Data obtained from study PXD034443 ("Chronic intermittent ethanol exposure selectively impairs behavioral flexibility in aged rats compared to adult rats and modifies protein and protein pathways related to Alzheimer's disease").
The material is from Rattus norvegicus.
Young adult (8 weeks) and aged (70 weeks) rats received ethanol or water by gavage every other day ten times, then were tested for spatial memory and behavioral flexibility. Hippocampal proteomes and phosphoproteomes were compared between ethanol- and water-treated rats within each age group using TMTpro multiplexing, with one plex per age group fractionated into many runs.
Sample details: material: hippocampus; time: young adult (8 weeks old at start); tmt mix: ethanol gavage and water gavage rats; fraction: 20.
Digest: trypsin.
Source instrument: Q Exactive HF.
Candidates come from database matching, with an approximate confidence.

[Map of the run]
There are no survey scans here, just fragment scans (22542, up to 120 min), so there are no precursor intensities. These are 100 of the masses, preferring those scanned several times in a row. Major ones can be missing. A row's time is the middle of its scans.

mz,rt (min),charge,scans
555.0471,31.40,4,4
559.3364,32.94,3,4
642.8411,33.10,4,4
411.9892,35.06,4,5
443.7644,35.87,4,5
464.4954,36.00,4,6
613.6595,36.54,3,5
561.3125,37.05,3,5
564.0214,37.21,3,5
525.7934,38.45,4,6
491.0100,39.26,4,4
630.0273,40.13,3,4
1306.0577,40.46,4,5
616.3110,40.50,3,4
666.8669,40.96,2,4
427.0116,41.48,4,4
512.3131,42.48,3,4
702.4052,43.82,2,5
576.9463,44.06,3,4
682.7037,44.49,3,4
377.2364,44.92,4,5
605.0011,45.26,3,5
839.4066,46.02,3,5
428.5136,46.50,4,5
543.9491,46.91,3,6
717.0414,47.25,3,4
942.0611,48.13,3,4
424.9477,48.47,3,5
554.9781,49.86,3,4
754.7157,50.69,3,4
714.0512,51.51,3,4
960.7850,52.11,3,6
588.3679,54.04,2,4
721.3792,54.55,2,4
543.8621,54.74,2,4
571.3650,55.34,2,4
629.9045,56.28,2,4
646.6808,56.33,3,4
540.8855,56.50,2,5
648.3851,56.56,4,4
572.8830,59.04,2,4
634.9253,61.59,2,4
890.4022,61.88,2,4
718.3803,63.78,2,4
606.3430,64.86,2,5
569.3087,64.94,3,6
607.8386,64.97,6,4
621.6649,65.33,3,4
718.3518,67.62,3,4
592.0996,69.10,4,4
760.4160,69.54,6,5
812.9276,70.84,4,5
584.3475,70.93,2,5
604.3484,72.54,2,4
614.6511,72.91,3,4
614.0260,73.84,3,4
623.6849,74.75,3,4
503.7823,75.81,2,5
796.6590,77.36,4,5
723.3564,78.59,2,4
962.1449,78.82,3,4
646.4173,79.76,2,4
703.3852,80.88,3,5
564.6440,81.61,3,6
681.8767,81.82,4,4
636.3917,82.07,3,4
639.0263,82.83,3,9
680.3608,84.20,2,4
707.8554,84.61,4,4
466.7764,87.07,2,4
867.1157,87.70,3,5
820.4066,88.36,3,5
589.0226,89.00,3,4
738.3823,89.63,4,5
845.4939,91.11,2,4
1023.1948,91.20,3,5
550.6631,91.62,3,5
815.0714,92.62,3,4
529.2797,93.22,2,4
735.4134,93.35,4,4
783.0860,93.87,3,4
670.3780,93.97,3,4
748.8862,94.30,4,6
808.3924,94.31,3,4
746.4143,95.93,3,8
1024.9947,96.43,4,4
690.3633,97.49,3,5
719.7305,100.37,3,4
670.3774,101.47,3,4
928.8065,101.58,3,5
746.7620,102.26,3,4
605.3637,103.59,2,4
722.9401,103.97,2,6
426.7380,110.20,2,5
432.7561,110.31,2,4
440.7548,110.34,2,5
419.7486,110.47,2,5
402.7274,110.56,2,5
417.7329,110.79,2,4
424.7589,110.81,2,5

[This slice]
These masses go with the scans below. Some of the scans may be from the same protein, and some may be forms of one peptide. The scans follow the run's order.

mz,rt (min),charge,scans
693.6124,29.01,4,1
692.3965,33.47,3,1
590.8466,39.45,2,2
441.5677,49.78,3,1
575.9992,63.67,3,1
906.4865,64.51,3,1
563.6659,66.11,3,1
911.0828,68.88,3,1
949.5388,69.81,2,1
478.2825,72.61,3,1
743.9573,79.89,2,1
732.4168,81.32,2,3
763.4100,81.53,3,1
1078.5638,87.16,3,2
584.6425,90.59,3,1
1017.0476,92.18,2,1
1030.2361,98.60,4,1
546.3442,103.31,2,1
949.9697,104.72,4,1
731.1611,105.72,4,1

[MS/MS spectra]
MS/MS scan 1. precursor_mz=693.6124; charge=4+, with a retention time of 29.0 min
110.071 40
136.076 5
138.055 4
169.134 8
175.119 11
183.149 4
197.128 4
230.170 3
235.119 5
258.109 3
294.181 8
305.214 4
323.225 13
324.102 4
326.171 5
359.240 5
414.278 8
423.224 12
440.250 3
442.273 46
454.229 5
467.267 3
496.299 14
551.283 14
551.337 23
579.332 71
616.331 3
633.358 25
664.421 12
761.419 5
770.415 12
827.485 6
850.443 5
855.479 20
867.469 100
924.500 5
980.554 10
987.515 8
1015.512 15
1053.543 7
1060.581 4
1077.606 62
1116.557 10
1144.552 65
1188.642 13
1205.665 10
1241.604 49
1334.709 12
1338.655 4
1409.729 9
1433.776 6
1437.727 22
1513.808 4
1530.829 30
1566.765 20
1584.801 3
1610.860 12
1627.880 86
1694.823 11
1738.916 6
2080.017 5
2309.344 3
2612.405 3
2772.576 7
Ranked matches:
  (tmtpro)-HHLYC(cam)EPPVEQPLPHHHALR - 0.99
Fragment ions: imm(H) 110.071 | imm(Y) 136.076 | PV-CO internal 169.134 | y1 175.119 | PV internal 197.128 | PH internal 235.119 | EQ internal 258.109 | PPV internal 294.181 | intact tag 305.214 | YC(cam) internal 324.102 | PVE internal 326.171 | y3 359.240 | a1 414.278 | EPPV internal 423.224 | b1 442.273 | PVEQ internal 454.229 | y4 496.299 | PPVEQ internal 551.283 | a2 551.337 | b2 579.332 | y5-NH3 616.331 | y5 633.358 | a3 664.421 | y6 770.415 | a4 827.485 | y7-NH3 850.443 | b4 855.479 | y7 867.469 | y8 980.554 | a5 987.515 | b5 1015.512 | y9-NH3 1060.581 | y9 1077.606 | a6 1116.557 | b6 1144.552 | y10-NH3 1188.642 | y10 1205.665 | b7 1241.604 | y11 1334.709 | b8 1338.655 | a9 1409.729 | y12 1433.776 | b9 1437.727 | y13-NH3 1513.808 | y13 1530.829 | b10 1566.765 | y14-NH3 1610.860 | y14 1627.880 | b11 1694.823 | y15-H2O 1738.916 | y17 2080.017

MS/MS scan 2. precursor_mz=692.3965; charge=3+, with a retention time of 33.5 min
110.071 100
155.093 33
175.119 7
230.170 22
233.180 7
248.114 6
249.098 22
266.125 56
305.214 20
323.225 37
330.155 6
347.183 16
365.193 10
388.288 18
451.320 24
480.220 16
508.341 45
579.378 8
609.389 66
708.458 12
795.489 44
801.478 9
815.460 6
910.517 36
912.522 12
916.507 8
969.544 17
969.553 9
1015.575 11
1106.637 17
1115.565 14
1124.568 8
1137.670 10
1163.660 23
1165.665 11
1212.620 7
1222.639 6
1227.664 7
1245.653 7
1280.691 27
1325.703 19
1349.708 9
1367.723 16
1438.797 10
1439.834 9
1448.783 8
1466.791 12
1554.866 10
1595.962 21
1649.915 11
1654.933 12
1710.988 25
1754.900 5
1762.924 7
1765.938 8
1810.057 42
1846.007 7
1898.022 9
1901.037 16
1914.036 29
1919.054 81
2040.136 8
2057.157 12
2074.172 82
Ranked matches:
  HQVDK(tmtpro)GPVDSVTGK(tmtpro) - 0.99
Fragment ions: imm(H) 110.071 | b2-H2O 248.114 | b2-NH3 249.098 | b2 266.125 | intact tag 305.214 | b3-H2O 347.183 | b3 365.193 | y1 451.320 | b4 480.220 | y2 508.341 | y3 609.389 | y4 708.458 | y5 795.489 | y6 910.517 | b5 912.522 | b6 969.544 | y13++ 969.553 | y8 1106.637 | a8 1137.670 | y9 1163.660 | b8 1165.665 | b9 1280.691 | b10-H2O 1349.708 | b10 1367.723 | a11 1438.797 | b11-H2O 1448.783 | b11 1466.791 | y10 1595.962 | y11 1710.988 | y12 1810.057

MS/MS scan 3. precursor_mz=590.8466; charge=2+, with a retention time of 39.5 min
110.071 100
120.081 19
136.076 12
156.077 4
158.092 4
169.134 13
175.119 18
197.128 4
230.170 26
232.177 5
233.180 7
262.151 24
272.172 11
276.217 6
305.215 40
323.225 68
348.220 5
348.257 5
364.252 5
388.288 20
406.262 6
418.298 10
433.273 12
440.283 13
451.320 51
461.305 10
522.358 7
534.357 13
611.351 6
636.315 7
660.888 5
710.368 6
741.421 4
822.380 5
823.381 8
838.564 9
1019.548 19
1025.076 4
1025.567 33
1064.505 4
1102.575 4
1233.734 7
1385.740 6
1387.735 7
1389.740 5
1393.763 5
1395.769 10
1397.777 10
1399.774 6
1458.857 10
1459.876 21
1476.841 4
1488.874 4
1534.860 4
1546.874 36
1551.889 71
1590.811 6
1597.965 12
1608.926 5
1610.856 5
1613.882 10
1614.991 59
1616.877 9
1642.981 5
Ranked matches: no reliable match

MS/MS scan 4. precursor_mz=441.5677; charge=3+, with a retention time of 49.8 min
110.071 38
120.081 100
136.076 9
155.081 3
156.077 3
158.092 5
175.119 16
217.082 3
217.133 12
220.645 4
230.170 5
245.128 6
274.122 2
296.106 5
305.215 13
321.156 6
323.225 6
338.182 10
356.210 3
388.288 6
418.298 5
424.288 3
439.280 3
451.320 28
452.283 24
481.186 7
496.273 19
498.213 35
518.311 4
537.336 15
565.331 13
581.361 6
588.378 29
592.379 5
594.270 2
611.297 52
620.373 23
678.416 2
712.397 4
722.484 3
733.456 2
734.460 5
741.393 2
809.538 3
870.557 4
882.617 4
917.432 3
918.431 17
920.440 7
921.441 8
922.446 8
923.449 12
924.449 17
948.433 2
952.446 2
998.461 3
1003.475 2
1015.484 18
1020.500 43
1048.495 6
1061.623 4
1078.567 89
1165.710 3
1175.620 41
Ranked matches:
  (tmtpro)-FPYLC(cam)YR - 0.99
Fragment ions: imm(F) 120.081 | imm(Y) 136.076 | y1-NH3 158.092 | y1 175.119 | intact tag 305.215 | y2-NH3 321.156 | y2 338.182 | a1 424.288 | b1 452.283 | y3-NH3 481.186 | y3 498.213 | y4-NH3 594.270 | y4 611.297 | b3 712.397

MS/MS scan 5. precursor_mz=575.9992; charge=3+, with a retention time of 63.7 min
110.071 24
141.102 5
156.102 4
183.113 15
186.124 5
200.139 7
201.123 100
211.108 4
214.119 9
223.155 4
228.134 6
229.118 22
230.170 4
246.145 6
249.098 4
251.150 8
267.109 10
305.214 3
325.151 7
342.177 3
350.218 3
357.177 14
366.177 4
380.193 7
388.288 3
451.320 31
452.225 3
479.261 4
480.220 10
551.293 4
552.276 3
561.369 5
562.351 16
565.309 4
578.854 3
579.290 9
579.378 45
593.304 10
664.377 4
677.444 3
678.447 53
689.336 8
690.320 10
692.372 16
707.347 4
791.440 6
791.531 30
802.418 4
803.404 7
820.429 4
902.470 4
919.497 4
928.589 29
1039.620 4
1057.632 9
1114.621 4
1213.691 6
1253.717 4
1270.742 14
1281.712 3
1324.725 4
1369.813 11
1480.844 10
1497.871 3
Ranked matches:
  DLQVNVEHLVQK(tmtpro) - 0.99
Fragment ions: imm(H) 110.071 | VN-CO internal 186.124 | QV-CO internal 200.139 | a2 201.123 | b2-H2O 211.108 | VN internal 214.119 | HL-CO internal 223.155 | QV internal 228.134 | b2 229.118 | EH-H2O internal 249.098 | HL internal 251.150 | EH internal 267.109 | intact tag 305.214 | QVN internal 342.177 | HLV internal 350.218 | b3 357.177 | VEH internal 366.177 | EHL internal 380.193 | y1 451.320 | VEHL internal 479.261 | NVEH internal 480.220 | b5-H2O 552.276 | y2-H2O 561.369 | y2-NH3 562.351 | b10-H2O++ 565.309 | y7++ 578.854 | y2 579.378 | y3 678.447 | y4 791.531 | y5 928.589 | y6-H2O 1039.620 | y6 1057.632 | y8-NH3 1253.717 | y8 1270.742 | y9 1369.813 | y10-NH3 1480.844 | y10 1497.871

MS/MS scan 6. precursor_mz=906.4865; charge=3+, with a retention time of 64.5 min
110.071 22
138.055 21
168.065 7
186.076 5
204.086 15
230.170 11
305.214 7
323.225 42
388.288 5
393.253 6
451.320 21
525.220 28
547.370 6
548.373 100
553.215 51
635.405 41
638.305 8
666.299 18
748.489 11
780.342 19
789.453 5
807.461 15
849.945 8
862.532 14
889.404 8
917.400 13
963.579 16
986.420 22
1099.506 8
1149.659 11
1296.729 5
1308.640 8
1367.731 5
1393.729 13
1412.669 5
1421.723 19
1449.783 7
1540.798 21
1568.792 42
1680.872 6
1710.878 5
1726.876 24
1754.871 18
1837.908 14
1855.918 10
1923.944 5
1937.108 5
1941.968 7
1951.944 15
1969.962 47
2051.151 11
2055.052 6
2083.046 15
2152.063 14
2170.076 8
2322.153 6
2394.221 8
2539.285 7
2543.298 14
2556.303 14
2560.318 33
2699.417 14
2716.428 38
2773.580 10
Ranked matches:
  (tmtpro)-FN(-nh3)GGGHINHSIFWTNLSPK(tmtpro) - 0.35
  (tmtpro)-FNGGGHIN(-nh3)HSIFWTNLSPK(tmtpro) - 0.35
  something else - 0.30
The site of the modification is ambiguous.
Fragment ions (first sequence): imm(H) 110.071 | intact tag 305.214 | y1 451.320 | y2 548.373 | y3 635.405 | y4 748.489 | y5 862.532 | y6 963.579 | y7 1149.659 | y8 1296.729 | b10 1308.640 | a11 1393.729 | b11 1421.723 | a12 1540.798 | b12 1568.792 | a13 1726.876 | b13 1754.871 | b14-H2O 1837.908 | b14 1855.918 | a15 1941.968 | b15-H2O 1951.944 | b15 1969.962 | a16 2055.052 | b16 2083.046 | b17-H2O 2152.063 | b17 2170.076

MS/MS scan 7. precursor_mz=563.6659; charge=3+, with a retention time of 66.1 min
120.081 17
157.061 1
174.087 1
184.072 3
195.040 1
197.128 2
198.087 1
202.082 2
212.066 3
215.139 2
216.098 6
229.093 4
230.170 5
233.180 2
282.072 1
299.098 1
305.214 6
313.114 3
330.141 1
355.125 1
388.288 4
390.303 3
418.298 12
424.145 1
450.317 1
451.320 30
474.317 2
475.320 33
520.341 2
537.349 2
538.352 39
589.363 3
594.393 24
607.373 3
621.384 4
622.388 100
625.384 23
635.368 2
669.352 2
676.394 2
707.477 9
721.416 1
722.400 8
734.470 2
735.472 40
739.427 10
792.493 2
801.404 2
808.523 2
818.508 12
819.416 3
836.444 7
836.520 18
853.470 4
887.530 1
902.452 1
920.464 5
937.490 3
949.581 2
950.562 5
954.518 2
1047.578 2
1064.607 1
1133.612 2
Ranked matches:
  (tmtpro)-LGFITNNSSK(tmtpro) - 0.99
Fragment ions: imm(F) 120.081 | NS-CO internal 174.087 | NS-H2O internal 184.072 | IT-H2O internal 197.128 | TN-H2O internal 198.087 | NS internal 202.082 | IT internal 215.139 | TN internal 216.098 | NN internal 229.093 | intact tag 305.214 | TNN internal 330.141 | a1 390.303 | b1 418.298 | y1 451.320 | b2 475.320 | y2-H2O 520.341 | y2 538.352 | a3 594.393 | y3-H2O 607.373 | b3 622.388 | y3 625.384 | a4 707.477 | y4-H2O 721.416 | y4-NH3 722.400 | b4 735.472 | y4 739.427 | a5 808.523 | b5-H2O 818.508 | y5-NH3 836.444 | b5 836.520 | y5 853.470 | y6-NH3 937.490 | b6 950.562 | y6 954.518 | b7-NH3 1047.578 | b7 1064.607

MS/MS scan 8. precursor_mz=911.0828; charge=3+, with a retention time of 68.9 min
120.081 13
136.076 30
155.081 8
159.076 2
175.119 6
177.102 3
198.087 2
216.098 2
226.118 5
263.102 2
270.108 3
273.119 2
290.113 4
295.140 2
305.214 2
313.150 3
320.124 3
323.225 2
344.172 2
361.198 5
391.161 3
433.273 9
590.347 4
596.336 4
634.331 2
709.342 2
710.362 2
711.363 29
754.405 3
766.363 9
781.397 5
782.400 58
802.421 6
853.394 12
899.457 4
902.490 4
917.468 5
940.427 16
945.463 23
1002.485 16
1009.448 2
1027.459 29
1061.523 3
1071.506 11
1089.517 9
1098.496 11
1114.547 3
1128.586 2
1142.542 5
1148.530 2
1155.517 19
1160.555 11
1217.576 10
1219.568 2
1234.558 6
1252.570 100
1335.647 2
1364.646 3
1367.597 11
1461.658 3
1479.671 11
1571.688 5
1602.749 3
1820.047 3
Ranked matches:
  (tmtpro)-QYDAYGSAGFDPGASSSGQGYWR - 0.99
Fragment ions: imm(F) 120.081 | imm(Y) 136.076 | PG internal 155.081 | SA internal 159.076 | y1 175.119 | GSA-H2O internal 198.087 | GSA internal 216.098 | PGA internal 226.118 | FD internal 263.102 | DPG internal 270.108 | SGQ internal 273.119 | intact tag 305.214 | PGAS internal 313.150 | GFD internal 320.124 | y2-NH3 344.172 | y2 361.198 | AGFD internal 391.161 | b1 433.273 | b2 596.336 | y5 709.342 | b3 711.363 | a4 754.405 | y6 766.363 | b4 782.400 | y7 853.394 | a5 917.468 | y8 940.427 | b5 945.463 | b6 1002.485 | y9-H2O 1009.448 | y9 1027.459 | a7 1061.523 | b7-H2O 1071.506 | b7 1089.517 | y10 1098.496 | b8-H2O 1142.542 | y11 1155.517 | b8 1160.555 | b9 1217.576 | y12-H2O 1234.558 | y12 1252.570 | b10 1364.646 | y13 1367.597 | b11-H2O 1461.658 | b11 1479.671 | y15 1571.688

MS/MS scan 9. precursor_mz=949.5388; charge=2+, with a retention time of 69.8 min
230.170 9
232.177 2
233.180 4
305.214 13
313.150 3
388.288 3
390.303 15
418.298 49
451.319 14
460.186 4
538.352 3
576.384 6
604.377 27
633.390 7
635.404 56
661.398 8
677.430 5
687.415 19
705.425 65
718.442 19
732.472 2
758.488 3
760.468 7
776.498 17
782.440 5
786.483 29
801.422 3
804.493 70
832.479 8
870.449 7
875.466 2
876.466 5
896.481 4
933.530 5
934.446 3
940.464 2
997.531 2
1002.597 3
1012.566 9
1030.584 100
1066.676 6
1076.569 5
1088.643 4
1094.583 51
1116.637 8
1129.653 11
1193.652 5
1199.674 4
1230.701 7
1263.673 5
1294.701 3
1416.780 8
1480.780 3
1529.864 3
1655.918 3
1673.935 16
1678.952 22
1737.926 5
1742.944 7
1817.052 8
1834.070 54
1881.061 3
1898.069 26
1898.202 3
Ranked matches:
  (tmtpro)-LWTVPTNM(ox)PSK(tmtpro) - 0.99
Fragment ions: intact tag 305.214 | PTN internal 313.150 | a1 390.303 | b1 418.298 | y1 451.319 | PTNM(ox) internal 460.186 | y2 538.352 | a2 576.384 | b2 604.377 | y3 635.404 | a3 677.430 | b3-H2O 687.415 | b3 705.425 | y4-CH4SO 718.442 | a4 776.498 | y4 782.440 | b4-H2O 786.483 | b4 804.493 | y5-CH4SO 832.479 | y5 896.481 | y6-CH4SO 933.530 | y6 997.531 | b6 1002.597 | y7-CH4SO 1030.584 | y7-H2O 1076.569 | a7 1088.643 | y7 1094.583 | b7 1116.637 | y8-CH4SO 1129.653 | y8 1193.652 | b8-CH4SO 1199.674 | y9-CH4SO 1230.701 | b8 1263.673 | y9 1294.701 | y10-CH4SO 1416.780 | y10 1480.780 | p 1898.069

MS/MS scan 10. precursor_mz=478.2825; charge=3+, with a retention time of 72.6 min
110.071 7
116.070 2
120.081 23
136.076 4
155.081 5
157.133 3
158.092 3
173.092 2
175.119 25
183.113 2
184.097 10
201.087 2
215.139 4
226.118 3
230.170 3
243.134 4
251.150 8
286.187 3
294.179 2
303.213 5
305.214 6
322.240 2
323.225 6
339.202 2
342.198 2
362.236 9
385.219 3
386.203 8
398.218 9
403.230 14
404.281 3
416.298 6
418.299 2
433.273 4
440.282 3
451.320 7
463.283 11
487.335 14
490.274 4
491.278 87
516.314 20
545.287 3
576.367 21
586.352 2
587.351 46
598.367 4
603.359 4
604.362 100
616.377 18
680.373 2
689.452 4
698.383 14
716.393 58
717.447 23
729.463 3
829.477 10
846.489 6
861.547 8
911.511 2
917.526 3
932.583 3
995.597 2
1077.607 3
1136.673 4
Ranked matches:
  (tmtpro)-GELLEAIK(succ)R - 0.90
Fragment ions: y1-NH3 158.092 | EA-CO internal 173.092 | y1 175.119 | EA internal 201.087 | EL-CO internal 215.139 | EL internal 243.134 | y4++ 294.179 | intact tag 305.214 | b1 362.236 | y2-H2O 385.219 | y2-NH3 386.203 | y2 403.230 | a2 463.283 | b2 491.278 | y3 516.314 | a3 576.367 | b3-H2O 586.352 | y4 587.351 | b3 604.362 | a4 689.452 | y5-H2O 698.383 | y5 716.393 | b4 717.447 | y6 829.477 | b5 846.489 | b6 917.526

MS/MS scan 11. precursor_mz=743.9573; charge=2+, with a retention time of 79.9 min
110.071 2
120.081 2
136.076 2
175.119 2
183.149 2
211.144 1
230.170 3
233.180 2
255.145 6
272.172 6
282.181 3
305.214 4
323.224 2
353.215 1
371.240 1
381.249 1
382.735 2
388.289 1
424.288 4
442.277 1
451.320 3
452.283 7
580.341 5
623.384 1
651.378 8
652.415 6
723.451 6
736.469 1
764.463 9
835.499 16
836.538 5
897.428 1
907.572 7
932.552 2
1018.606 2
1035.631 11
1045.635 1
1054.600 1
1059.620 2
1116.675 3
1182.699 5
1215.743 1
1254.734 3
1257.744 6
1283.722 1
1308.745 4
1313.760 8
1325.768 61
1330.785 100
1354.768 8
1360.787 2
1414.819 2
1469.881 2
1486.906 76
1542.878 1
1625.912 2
Ranked matches:
  (tmtpro)-FQAIAPLAVPR - 0.99
Fragment ions: imm(F) 120.081 | y1 175.119 | y2-NH3 255.145 | y2 272.172 | IAP internal 282.181 | intact tag 305.214 | AIAP internal 353.215 | y3 371.240 | PLAV internal 381.249 | a1 424.288 | y4 442.277 | b1 452.283 | b2 580.341 | a3 623.384 | b3 651.378 | y6 652.415 | y7 723.451 | a4 736.469 | b4 764.463 | b5 835.499 | y8 836.538 | y9 907.572 | b6 932.552 | y10-NH3 1018.606 | y10 1035.631 | b7 1045.635 | b8 1116.675 | b9 1215.743 | p 1486.906

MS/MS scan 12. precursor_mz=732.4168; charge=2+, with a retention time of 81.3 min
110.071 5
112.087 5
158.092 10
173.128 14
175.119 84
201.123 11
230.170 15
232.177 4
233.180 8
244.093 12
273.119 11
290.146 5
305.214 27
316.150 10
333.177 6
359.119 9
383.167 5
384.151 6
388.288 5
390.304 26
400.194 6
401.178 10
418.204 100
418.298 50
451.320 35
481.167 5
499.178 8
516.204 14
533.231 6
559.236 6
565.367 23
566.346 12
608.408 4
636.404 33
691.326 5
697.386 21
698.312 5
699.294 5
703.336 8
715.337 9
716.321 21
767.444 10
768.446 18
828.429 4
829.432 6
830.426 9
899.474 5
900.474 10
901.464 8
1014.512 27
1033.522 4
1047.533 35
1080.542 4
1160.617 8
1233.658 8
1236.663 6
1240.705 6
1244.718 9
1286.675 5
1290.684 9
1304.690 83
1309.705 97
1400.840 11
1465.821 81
Ranked matches:
  (tmtpro)-IFAMMDK(tmtpro) - 0.99
Fragment ions: intact tag 305.214 | a1 390.304 | b1 418.298 | y1 451.320 | b2 565.367 | y2 566.346 | a3 608.408 | b3 636.404 | y3 697.386 | b4 767.444 | y4 828.429

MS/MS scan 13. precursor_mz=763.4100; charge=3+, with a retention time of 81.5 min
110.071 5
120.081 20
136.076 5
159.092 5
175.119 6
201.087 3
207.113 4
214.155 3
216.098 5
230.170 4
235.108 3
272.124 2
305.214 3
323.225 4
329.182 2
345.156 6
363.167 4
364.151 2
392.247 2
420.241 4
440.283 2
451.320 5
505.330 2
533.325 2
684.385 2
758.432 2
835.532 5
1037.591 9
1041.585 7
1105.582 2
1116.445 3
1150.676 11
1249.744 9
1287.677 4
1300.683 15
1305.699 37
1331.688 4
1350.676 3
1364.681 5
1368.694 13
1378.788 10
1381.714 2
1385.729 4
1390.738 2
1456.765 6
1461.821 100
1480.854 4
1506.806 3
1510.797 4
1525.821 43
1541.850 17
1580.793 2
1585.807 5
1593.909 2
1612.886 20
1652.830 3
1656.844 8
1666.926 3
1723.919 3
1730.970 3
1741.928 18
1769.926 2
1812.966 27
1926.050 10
Ranked matches:
  FSQLAEAYEVLSDEVK(tmtpro)R - 0.99
Fragment ions: imm(F) 120.081 | imm(Y) 136.076 | y1 175.119 | a2 207.113 | b2 235.108 | AEA internal 272.124 | intact tag 305.214 | SQL internal 329.182 | b3-H2O 345.156 | b3 363.167 | EAY internal 364.151 | y4 835.532 | y6 1037.591 | y7 1150.676 | y8 1249.744 | y9 1378.788 | y10 1541.850 | y11 1612.886 | y12-H2O 1723.919 | y12 1741.928 | y13 1812.966 | y14 1926.050

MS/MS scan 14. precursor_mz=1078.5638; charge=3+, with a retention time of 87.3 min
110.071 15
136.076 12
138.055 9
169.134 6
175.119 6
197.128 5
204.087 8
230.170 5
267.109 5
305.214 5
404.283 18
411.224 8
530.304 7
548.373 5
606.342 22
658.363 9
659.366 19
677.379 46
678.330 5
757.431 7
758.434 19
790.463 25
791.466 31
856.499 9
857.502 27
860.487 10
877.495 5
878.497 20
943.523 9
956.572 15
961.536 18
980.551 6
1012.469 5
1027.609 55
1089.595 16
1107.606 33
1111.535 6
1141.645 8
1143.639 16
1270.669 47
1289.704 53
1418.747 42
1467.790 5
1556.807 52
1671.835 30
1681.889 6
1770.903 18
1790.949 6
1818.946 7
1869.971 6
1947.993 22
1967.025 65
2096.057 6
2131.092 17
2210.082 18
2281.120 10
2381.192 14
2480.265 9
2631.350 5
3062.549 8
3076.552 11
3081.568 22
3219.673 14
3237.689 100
Ranked matches:
  (tmtpro)-VSDAISTQYPVVDHEFDAVVVGAGGAGLR - 0.90
Fragment ions: imm(H) 110.071 | imm(Y) 136.076 | y1 175.119 | intact tag 305.214 | b1 404.283 | PVVD internal 411.224 | y6 530.304 | b3 606.342 | y8 658.363 | b4-H2O 659.366 | b4 677.379 | y9 757.431 | b5 790.463 | y10 856.499 | b6 877.495 | y20-NH3 1947.993

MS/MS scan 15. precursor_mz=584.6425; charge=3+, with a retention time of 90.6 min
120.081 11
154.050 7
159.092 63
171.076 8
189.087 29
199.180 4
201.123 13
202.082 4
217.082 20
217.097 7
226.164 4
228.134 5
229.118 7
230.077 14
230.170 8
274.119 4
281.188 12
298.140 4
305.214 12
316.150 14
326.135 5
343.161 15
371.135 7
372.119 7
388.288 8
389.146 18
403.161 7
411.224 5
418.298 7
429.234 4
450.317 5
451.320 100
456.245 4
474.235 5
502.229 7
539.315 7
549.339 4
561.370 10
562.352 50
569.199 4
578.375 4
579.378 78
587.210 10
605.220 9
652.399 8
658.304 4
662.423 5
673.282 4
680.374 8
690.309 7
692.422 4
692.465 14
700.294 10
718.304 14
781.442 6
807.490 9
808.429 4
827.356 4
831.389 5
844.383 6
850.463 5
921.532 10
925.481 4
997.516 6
Ranked matches:
  SEWSDLLNDLQK(tmtpro) - 0.99
Fragment ions: imm(W) 159.092 | a2 189.087 | DL-CO internal 201.123 | ND-CO internal 202.082 | b2 217.082 | y1++ 226.164 | LN internal 228.134 | DL internal 229.118 | ND internal 230.077 | WS internal 274.119 | SDL-H2O internal 298.140 | intact tag 305.214 | SDL internal 316.150 | LND internal 343.161 | WSD-H2O internal 371.135 | WSD internal 389.146 | b3 403.161 | SDLL internal 429.234 | y1 451.320 | DLLN internal 456.245 | WSDL internal 502.229 | y2-H2O 561.370 | y2-NH3 562.352 | y2 579.378 | b5-H2O 587.210 | b5 605.220 | a6 690.309 | y3 692.465 | b6-H2O 700.294 | b6 718.304 | y4 807.490 | b7 831.389 | y5 921.532

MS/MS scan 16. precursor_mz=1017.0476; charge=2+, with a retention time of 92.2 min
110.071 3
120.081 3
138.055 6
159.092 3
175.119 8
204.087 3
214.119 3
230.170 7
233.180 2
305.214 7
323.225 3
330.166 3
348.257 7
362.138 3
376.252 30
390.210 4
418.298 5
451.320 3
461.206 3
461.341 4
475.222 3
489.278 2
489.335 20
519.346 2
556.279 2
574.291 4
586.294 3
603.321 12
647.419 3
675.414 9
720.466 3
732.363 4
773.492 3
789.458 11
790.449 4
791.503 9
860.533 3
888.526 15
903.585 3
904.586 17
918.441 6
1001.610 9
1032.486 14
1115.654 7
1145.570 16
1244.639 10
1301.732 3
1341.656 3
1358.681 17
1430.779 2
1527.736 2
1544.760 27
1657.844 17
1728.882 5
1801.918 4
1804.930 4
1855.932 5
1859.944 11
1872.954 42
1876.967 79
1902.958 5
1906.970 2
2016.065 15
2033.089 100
Ranked matches:
  (tmtpro)-AIWNVINWENVSQR - 0.99
Fragment ions: imm(W) 159.092 | y1 175.119 | NV internal 214.119 | intact tag 305.214 | a1 348.257 | b1 376.252 | y3 390.210 | a2 461.341 | y4 489.278 | b2 489.335 | y5-NH3 586.294 | y5 603.321 | a3 647.419 | b3 675.414 | y6 732.363 | b4 789.458 | a5 860.533 | b5 888.526 | y7 918.441 | b6 1001.610 | y8 1032.486 | b7 1115.654 | y9 1145.570 | y10 1244.639 | b8 1301.732 | y11-NH3 1341.656 | y11 1358.681 | b9 1430.779 | y12-NH3 1527.736 | y12 1544.760 | y13 1657.844 | p 2033.089

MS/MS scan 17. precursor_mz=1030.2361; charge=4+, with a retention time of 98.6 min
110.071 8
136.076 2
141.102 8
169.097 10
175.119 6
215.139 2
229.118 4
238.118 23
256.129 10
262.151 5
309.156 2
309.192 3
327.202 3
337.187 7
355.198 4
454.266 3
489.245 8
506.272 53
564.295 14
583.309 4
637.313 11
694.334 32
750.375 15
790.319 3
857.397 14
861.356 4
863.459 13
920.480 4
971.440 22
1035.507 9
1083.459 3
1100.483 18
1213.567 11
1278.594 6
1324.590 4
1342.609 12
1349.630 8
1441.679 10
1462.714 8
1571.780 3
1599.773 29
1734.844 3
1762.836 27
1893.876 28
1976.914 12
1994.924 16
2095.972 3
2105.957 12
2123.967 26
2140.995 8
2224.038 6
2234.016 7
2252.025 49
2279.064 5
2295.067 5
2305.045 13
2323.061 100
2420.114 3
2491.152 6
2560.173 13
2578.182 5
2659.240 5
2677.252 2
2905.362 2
Ranked matches:
  (tmtpro)-GSDWLGDQDAIHYMTEQAPASVVELENYGMPFSR - 0.99
Fragment ions: imm(H) 110.071 | imm(Y) 136.076 | AP-CO internal 141.102 | AP internal 169.097 | y1 175.119 | VE internal 229.118 | PAS-H2O internal 238.118 | PAS internal 256.129 | y2 262.151 | PASV internal 355.198 | PASVV internal 454.266 | y4-NH3 489.245 | y4 506.272 | b3 564.295 | PASVVE internal 583.309 | y5 637.313 | y6 694.334 | b4 750.375 | y7 857.397 | b5 863.459 | b6 920.480 | y8 971.440 | b7 1035.507 | y9-NH3 1083.459 | y9 1100.483 | y10 1213.567 | b9 1278.594 | y11-H2O 1324.590 | y11 1342.609 | b10 1349.630 | y12 1441.679 | b11 1462.714 | a12 1571.780 | b12 1599.773 | a13 1734.844 | b13 1762.836 | b14 1893.876 | b15-H2O 1976.914 | b15 1994.924 | a16 2095.972 | b16-H2O 2105.957 | b16 2123.967 | a17 2224.038 | b17-H2O 2234.016 | b17 2252.025 | a18 2295.067 | b18-H2O 2305.045 | b18 2323.061 | b19 2420.114 | b20 2491.152 | b21-H2O 2560.173 | b21 2578.182 | b22-H2O 2659.240 | b22 2677.252 | b24 2905.362

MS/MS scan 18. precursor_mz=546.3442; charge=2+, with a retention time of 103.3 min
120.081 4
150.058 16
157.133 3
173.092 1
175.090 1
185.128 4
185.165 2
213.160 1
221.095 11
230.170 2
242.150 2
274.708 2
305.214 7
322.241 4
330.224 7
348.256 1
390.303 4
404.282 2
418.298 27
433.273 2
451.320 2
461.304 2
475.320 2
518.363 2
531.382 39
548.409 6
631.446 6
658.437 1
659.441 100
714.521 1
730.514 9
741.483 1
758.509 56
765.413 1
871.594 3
Ranked matches:
  (tmtpro)-LLQVIAM - 0.99
Fragment ions: y1 150.058 | IA-CO internal 157.133 | IA internal 185.128 | VI-CO internal 185.165 | VI internal 213.160 | y2 221.095 | LQ internal 242.150 | intact tag 305.214 | a1 390.303 | b1 418.298 | b2 531.382 | a3 631.446 | b3 659.441 | a4 730.514 | b4-NH3 741.483 | b4 758.509 | b5 871.594

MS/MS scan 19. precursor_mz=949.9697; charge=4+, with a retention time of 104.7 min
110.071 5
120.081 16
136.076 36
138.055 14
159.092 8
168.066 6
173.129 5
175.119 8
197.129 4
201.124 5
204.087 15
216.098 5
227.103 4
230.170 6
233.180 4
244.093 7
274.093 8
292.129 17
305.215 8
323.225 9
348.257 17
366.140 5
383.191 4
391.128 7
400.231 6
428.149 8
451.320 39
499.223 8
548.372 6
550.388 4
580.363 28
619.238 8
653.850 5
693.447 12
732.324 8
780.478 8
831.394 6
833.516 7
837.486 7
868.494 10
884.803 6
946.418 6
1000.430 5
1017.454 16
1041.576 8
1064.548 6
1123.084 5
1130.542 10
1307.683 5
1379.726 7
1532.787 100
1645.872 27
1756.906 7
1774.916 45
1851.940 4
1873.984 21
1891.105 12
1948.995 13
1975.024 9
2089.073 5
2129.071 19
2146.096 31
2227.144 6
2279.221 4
Ranked matches:
  NEM(ox)LDIVDAIYQMVGNTVELPEEENTPEK(tmtpro)R - 0.99
Fragment ions: imm(Y) 136.076 | TV-CO internal 173.129 | y1 175.119 | TV internal 201.124 | a2 216.098 | PE internal 227.103 | b2 244.093 | YQ internal 292.129 | intact tag 305.215 | b3 391.128 | b5 619.238 | y8++ 653.850 | b6 732.324 | b7 831.394 | y4 833.516 | b8 946.418 | b9-NH3 1000.430 | b9 1017.454 | y16-H2O++ 1064.548 | y17++ 1123.084 | b10 1130.542 | y10 1532.787 | y11 1645.872 | y12-H2O 1756.906 | y12 1774.916 | y13 1873.984 | y14 1975.024 | y15 2089.073 | y16-NH3 2129.071 | y16 2146.096 | y17-H2O 2227.144

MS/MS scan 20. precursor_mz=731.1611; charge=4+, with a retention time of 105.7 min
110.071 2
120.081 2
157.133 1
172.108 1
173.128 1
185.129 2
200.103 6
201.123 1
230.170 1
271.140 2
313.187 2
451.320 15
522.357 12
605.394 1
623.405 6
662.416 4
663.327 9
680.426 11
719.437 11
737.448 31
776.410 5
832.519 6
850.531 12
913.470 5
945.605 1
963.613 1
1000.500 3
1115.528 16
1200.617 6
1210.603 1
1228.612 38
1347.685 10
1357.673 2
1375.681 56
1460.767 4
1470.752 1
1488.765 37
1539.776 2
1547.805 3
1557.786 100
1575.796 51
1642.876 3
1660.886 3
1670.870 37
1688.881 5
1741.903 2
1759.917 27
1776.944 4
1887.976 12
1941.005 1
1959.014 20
Ranked matches:
  (tmtpro)-DGADIHSDLFISIAQAILGGTAK(tmtpro) - 0.99
Fragment ions: imm(H) 110.071 | imm(F) 120.081 | IA-CO internal 157.133 | AQ-CO internal 172.108 | IS-CO internal 173.128 | IA internal 185.129 | AQ internal 200.103 | IS internal 201.123 | AQA internal 271.140 | IAQ internal 313.187 | y1 451.320 | y2 522.357 | y3-H2O 605.394 | y3 623.405 | y4-H2O 662.416 | b4 663.327 | y4 680.426 | y5-H2O 719.437 | y5 737.448 | b5 776.410 | y6-H2O 832.519 | y6 850.531 | b6 913.470 | y7-H2O 945.605 | y7 963.613 | b7 1000.500 | b8 1115.528 | a9 1200.617 | b9-H2O 1210.603 | b9 1228.612 | a10 1347.685 | b10-H2O 1357.673 | b10 1375.681 | a11 1460.767 | b11-H2O 1470.752 | b11 1488.765 | a12 1547.805 | b12-H2O 1557.786 | b12 1575.796 | a13 1660.886 | b13-H2O 1670.870 | b13 1688.881 | b14-H2O 1741.903 | b14 1759.917 | b15 1887.976 | b16-H2O 1941.005 | b16 1959.014

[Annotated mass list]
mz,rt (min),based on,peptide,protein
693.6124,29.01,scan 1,(tmtpro)-HHLYC(cam)EPPVEQPLPHHHALR,Plxnb1
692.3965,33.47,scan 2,HQVDK(tmtpro)GPVDSVTGK(tmtpro),Plxnb1
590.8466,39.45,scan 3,unlabelled,-
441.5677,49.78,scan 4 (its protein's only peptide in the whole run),(tmtpro)-FPYLC(cam)YR,Slc6a9 (rests on one peptide)
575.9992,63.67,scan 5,DLQVNVEHLVQK(tmtpro),Pfkm
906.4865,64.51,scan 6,(tmtpro)-FN(-nh3)GGGHINHSIFWTNLSPK(tmtpro) (only a guess),"Sod2, if the peptide is right"
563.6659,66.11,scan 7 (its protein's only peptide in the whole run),(tmtpro)-LGFITNNSSK(tmtpro),Pgp (rests on one peptide)
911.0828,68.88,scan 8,(tmtpro)-QYDAYGSAGFDPGASSSGQGYWR,Dnaja3
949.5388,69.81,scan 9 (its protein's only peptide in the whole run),(tmtpro)-LWTVPTNM(ox)PSK(tmtpro),Omg (rests on one peptide)
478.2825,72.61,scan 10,(tmtpro)-GELLEAIK(succ)R,Sod2
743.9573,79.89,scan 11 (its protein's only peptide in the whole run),(tmtpro)-FQAIAPLAVPR,Pitpnm1 (rests on one peptide)
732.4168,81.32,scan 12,(tmtpro)-IFAMMDK(tmtpro),Ncs1
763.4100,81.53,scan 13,FSQLAEAYEVLSDEVK(tmtpro)R,Dnaja3
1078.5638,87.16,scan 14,(tmtpro)-VSDAISTQYPVVDHEFDAVVVGAGGAGLR,Sdha
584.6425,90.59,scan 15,SEWSDLLNDLQK(tmtpro),Pfkm
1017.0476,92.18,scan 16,(tmtpro)-AIWNVINWENVSQR,Sod2
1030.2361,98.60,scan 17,(tmtpro)-GSDWLGDQDAIHYMTEQAPASVVELENYGMPFSR,Sdha
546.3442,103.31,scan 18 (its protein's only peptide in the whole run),(tmtpro)-LLQVIAM,Plppr3 (rests on one peptide)
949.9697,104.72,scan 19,NEM(ox)LDIVDAIYQMVGNTVELPEEENTPEK(tmtpro)R,Ncs1
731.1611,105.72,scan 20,(tmtpro)-DGADIHSDLFISIAQAILGGTAK(tmtpro),Dnaja3

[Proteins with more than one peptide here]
- Scans 1 and 2: 2 peptides of Plexin-B1 (Plxnb1, D3ZDX5). These scans cover residues 1419-1438 and 1702-1715 of its 2121 residues.
- Scans 5 and 15: 2 peptides of ATP-dependent 6-phosphofructokinase, muscle type (Pfkm, P47858). These scans cover residues 130-141 and 604-615 of its 780 residues.
- Scans 8, 13 and 20: 3 peptides of DnaJ homolog subfamily A member 3, mitochondrial (Dnaja3, A6K4R9). These scans cover residues 135-151, 153-175 and 342-364 of its 480 residues.
- Scans 10 and 16: 2 peptides of Superoxide dismutase [Mn], mitochondrial (Sod2, P07895). These scans cover residues 115-123 and 203-216 of its 222 residues. Scan 6 may belong here too.
- Scans 12 and 19: 2 peptides of Neuronal calcium sensor 1 (Ncs1, P62168). These scans cover residues 119-148 and 152-158 of its 190 residues.
- Scans 14 and 17: 2 peptides of Succinate dehydrogenase [ubiquinone] flavoprotein subunit, mitochondrial (Sdha, Q920L2). These scans cover residues 39-67 and 121-154 of its 656 residues.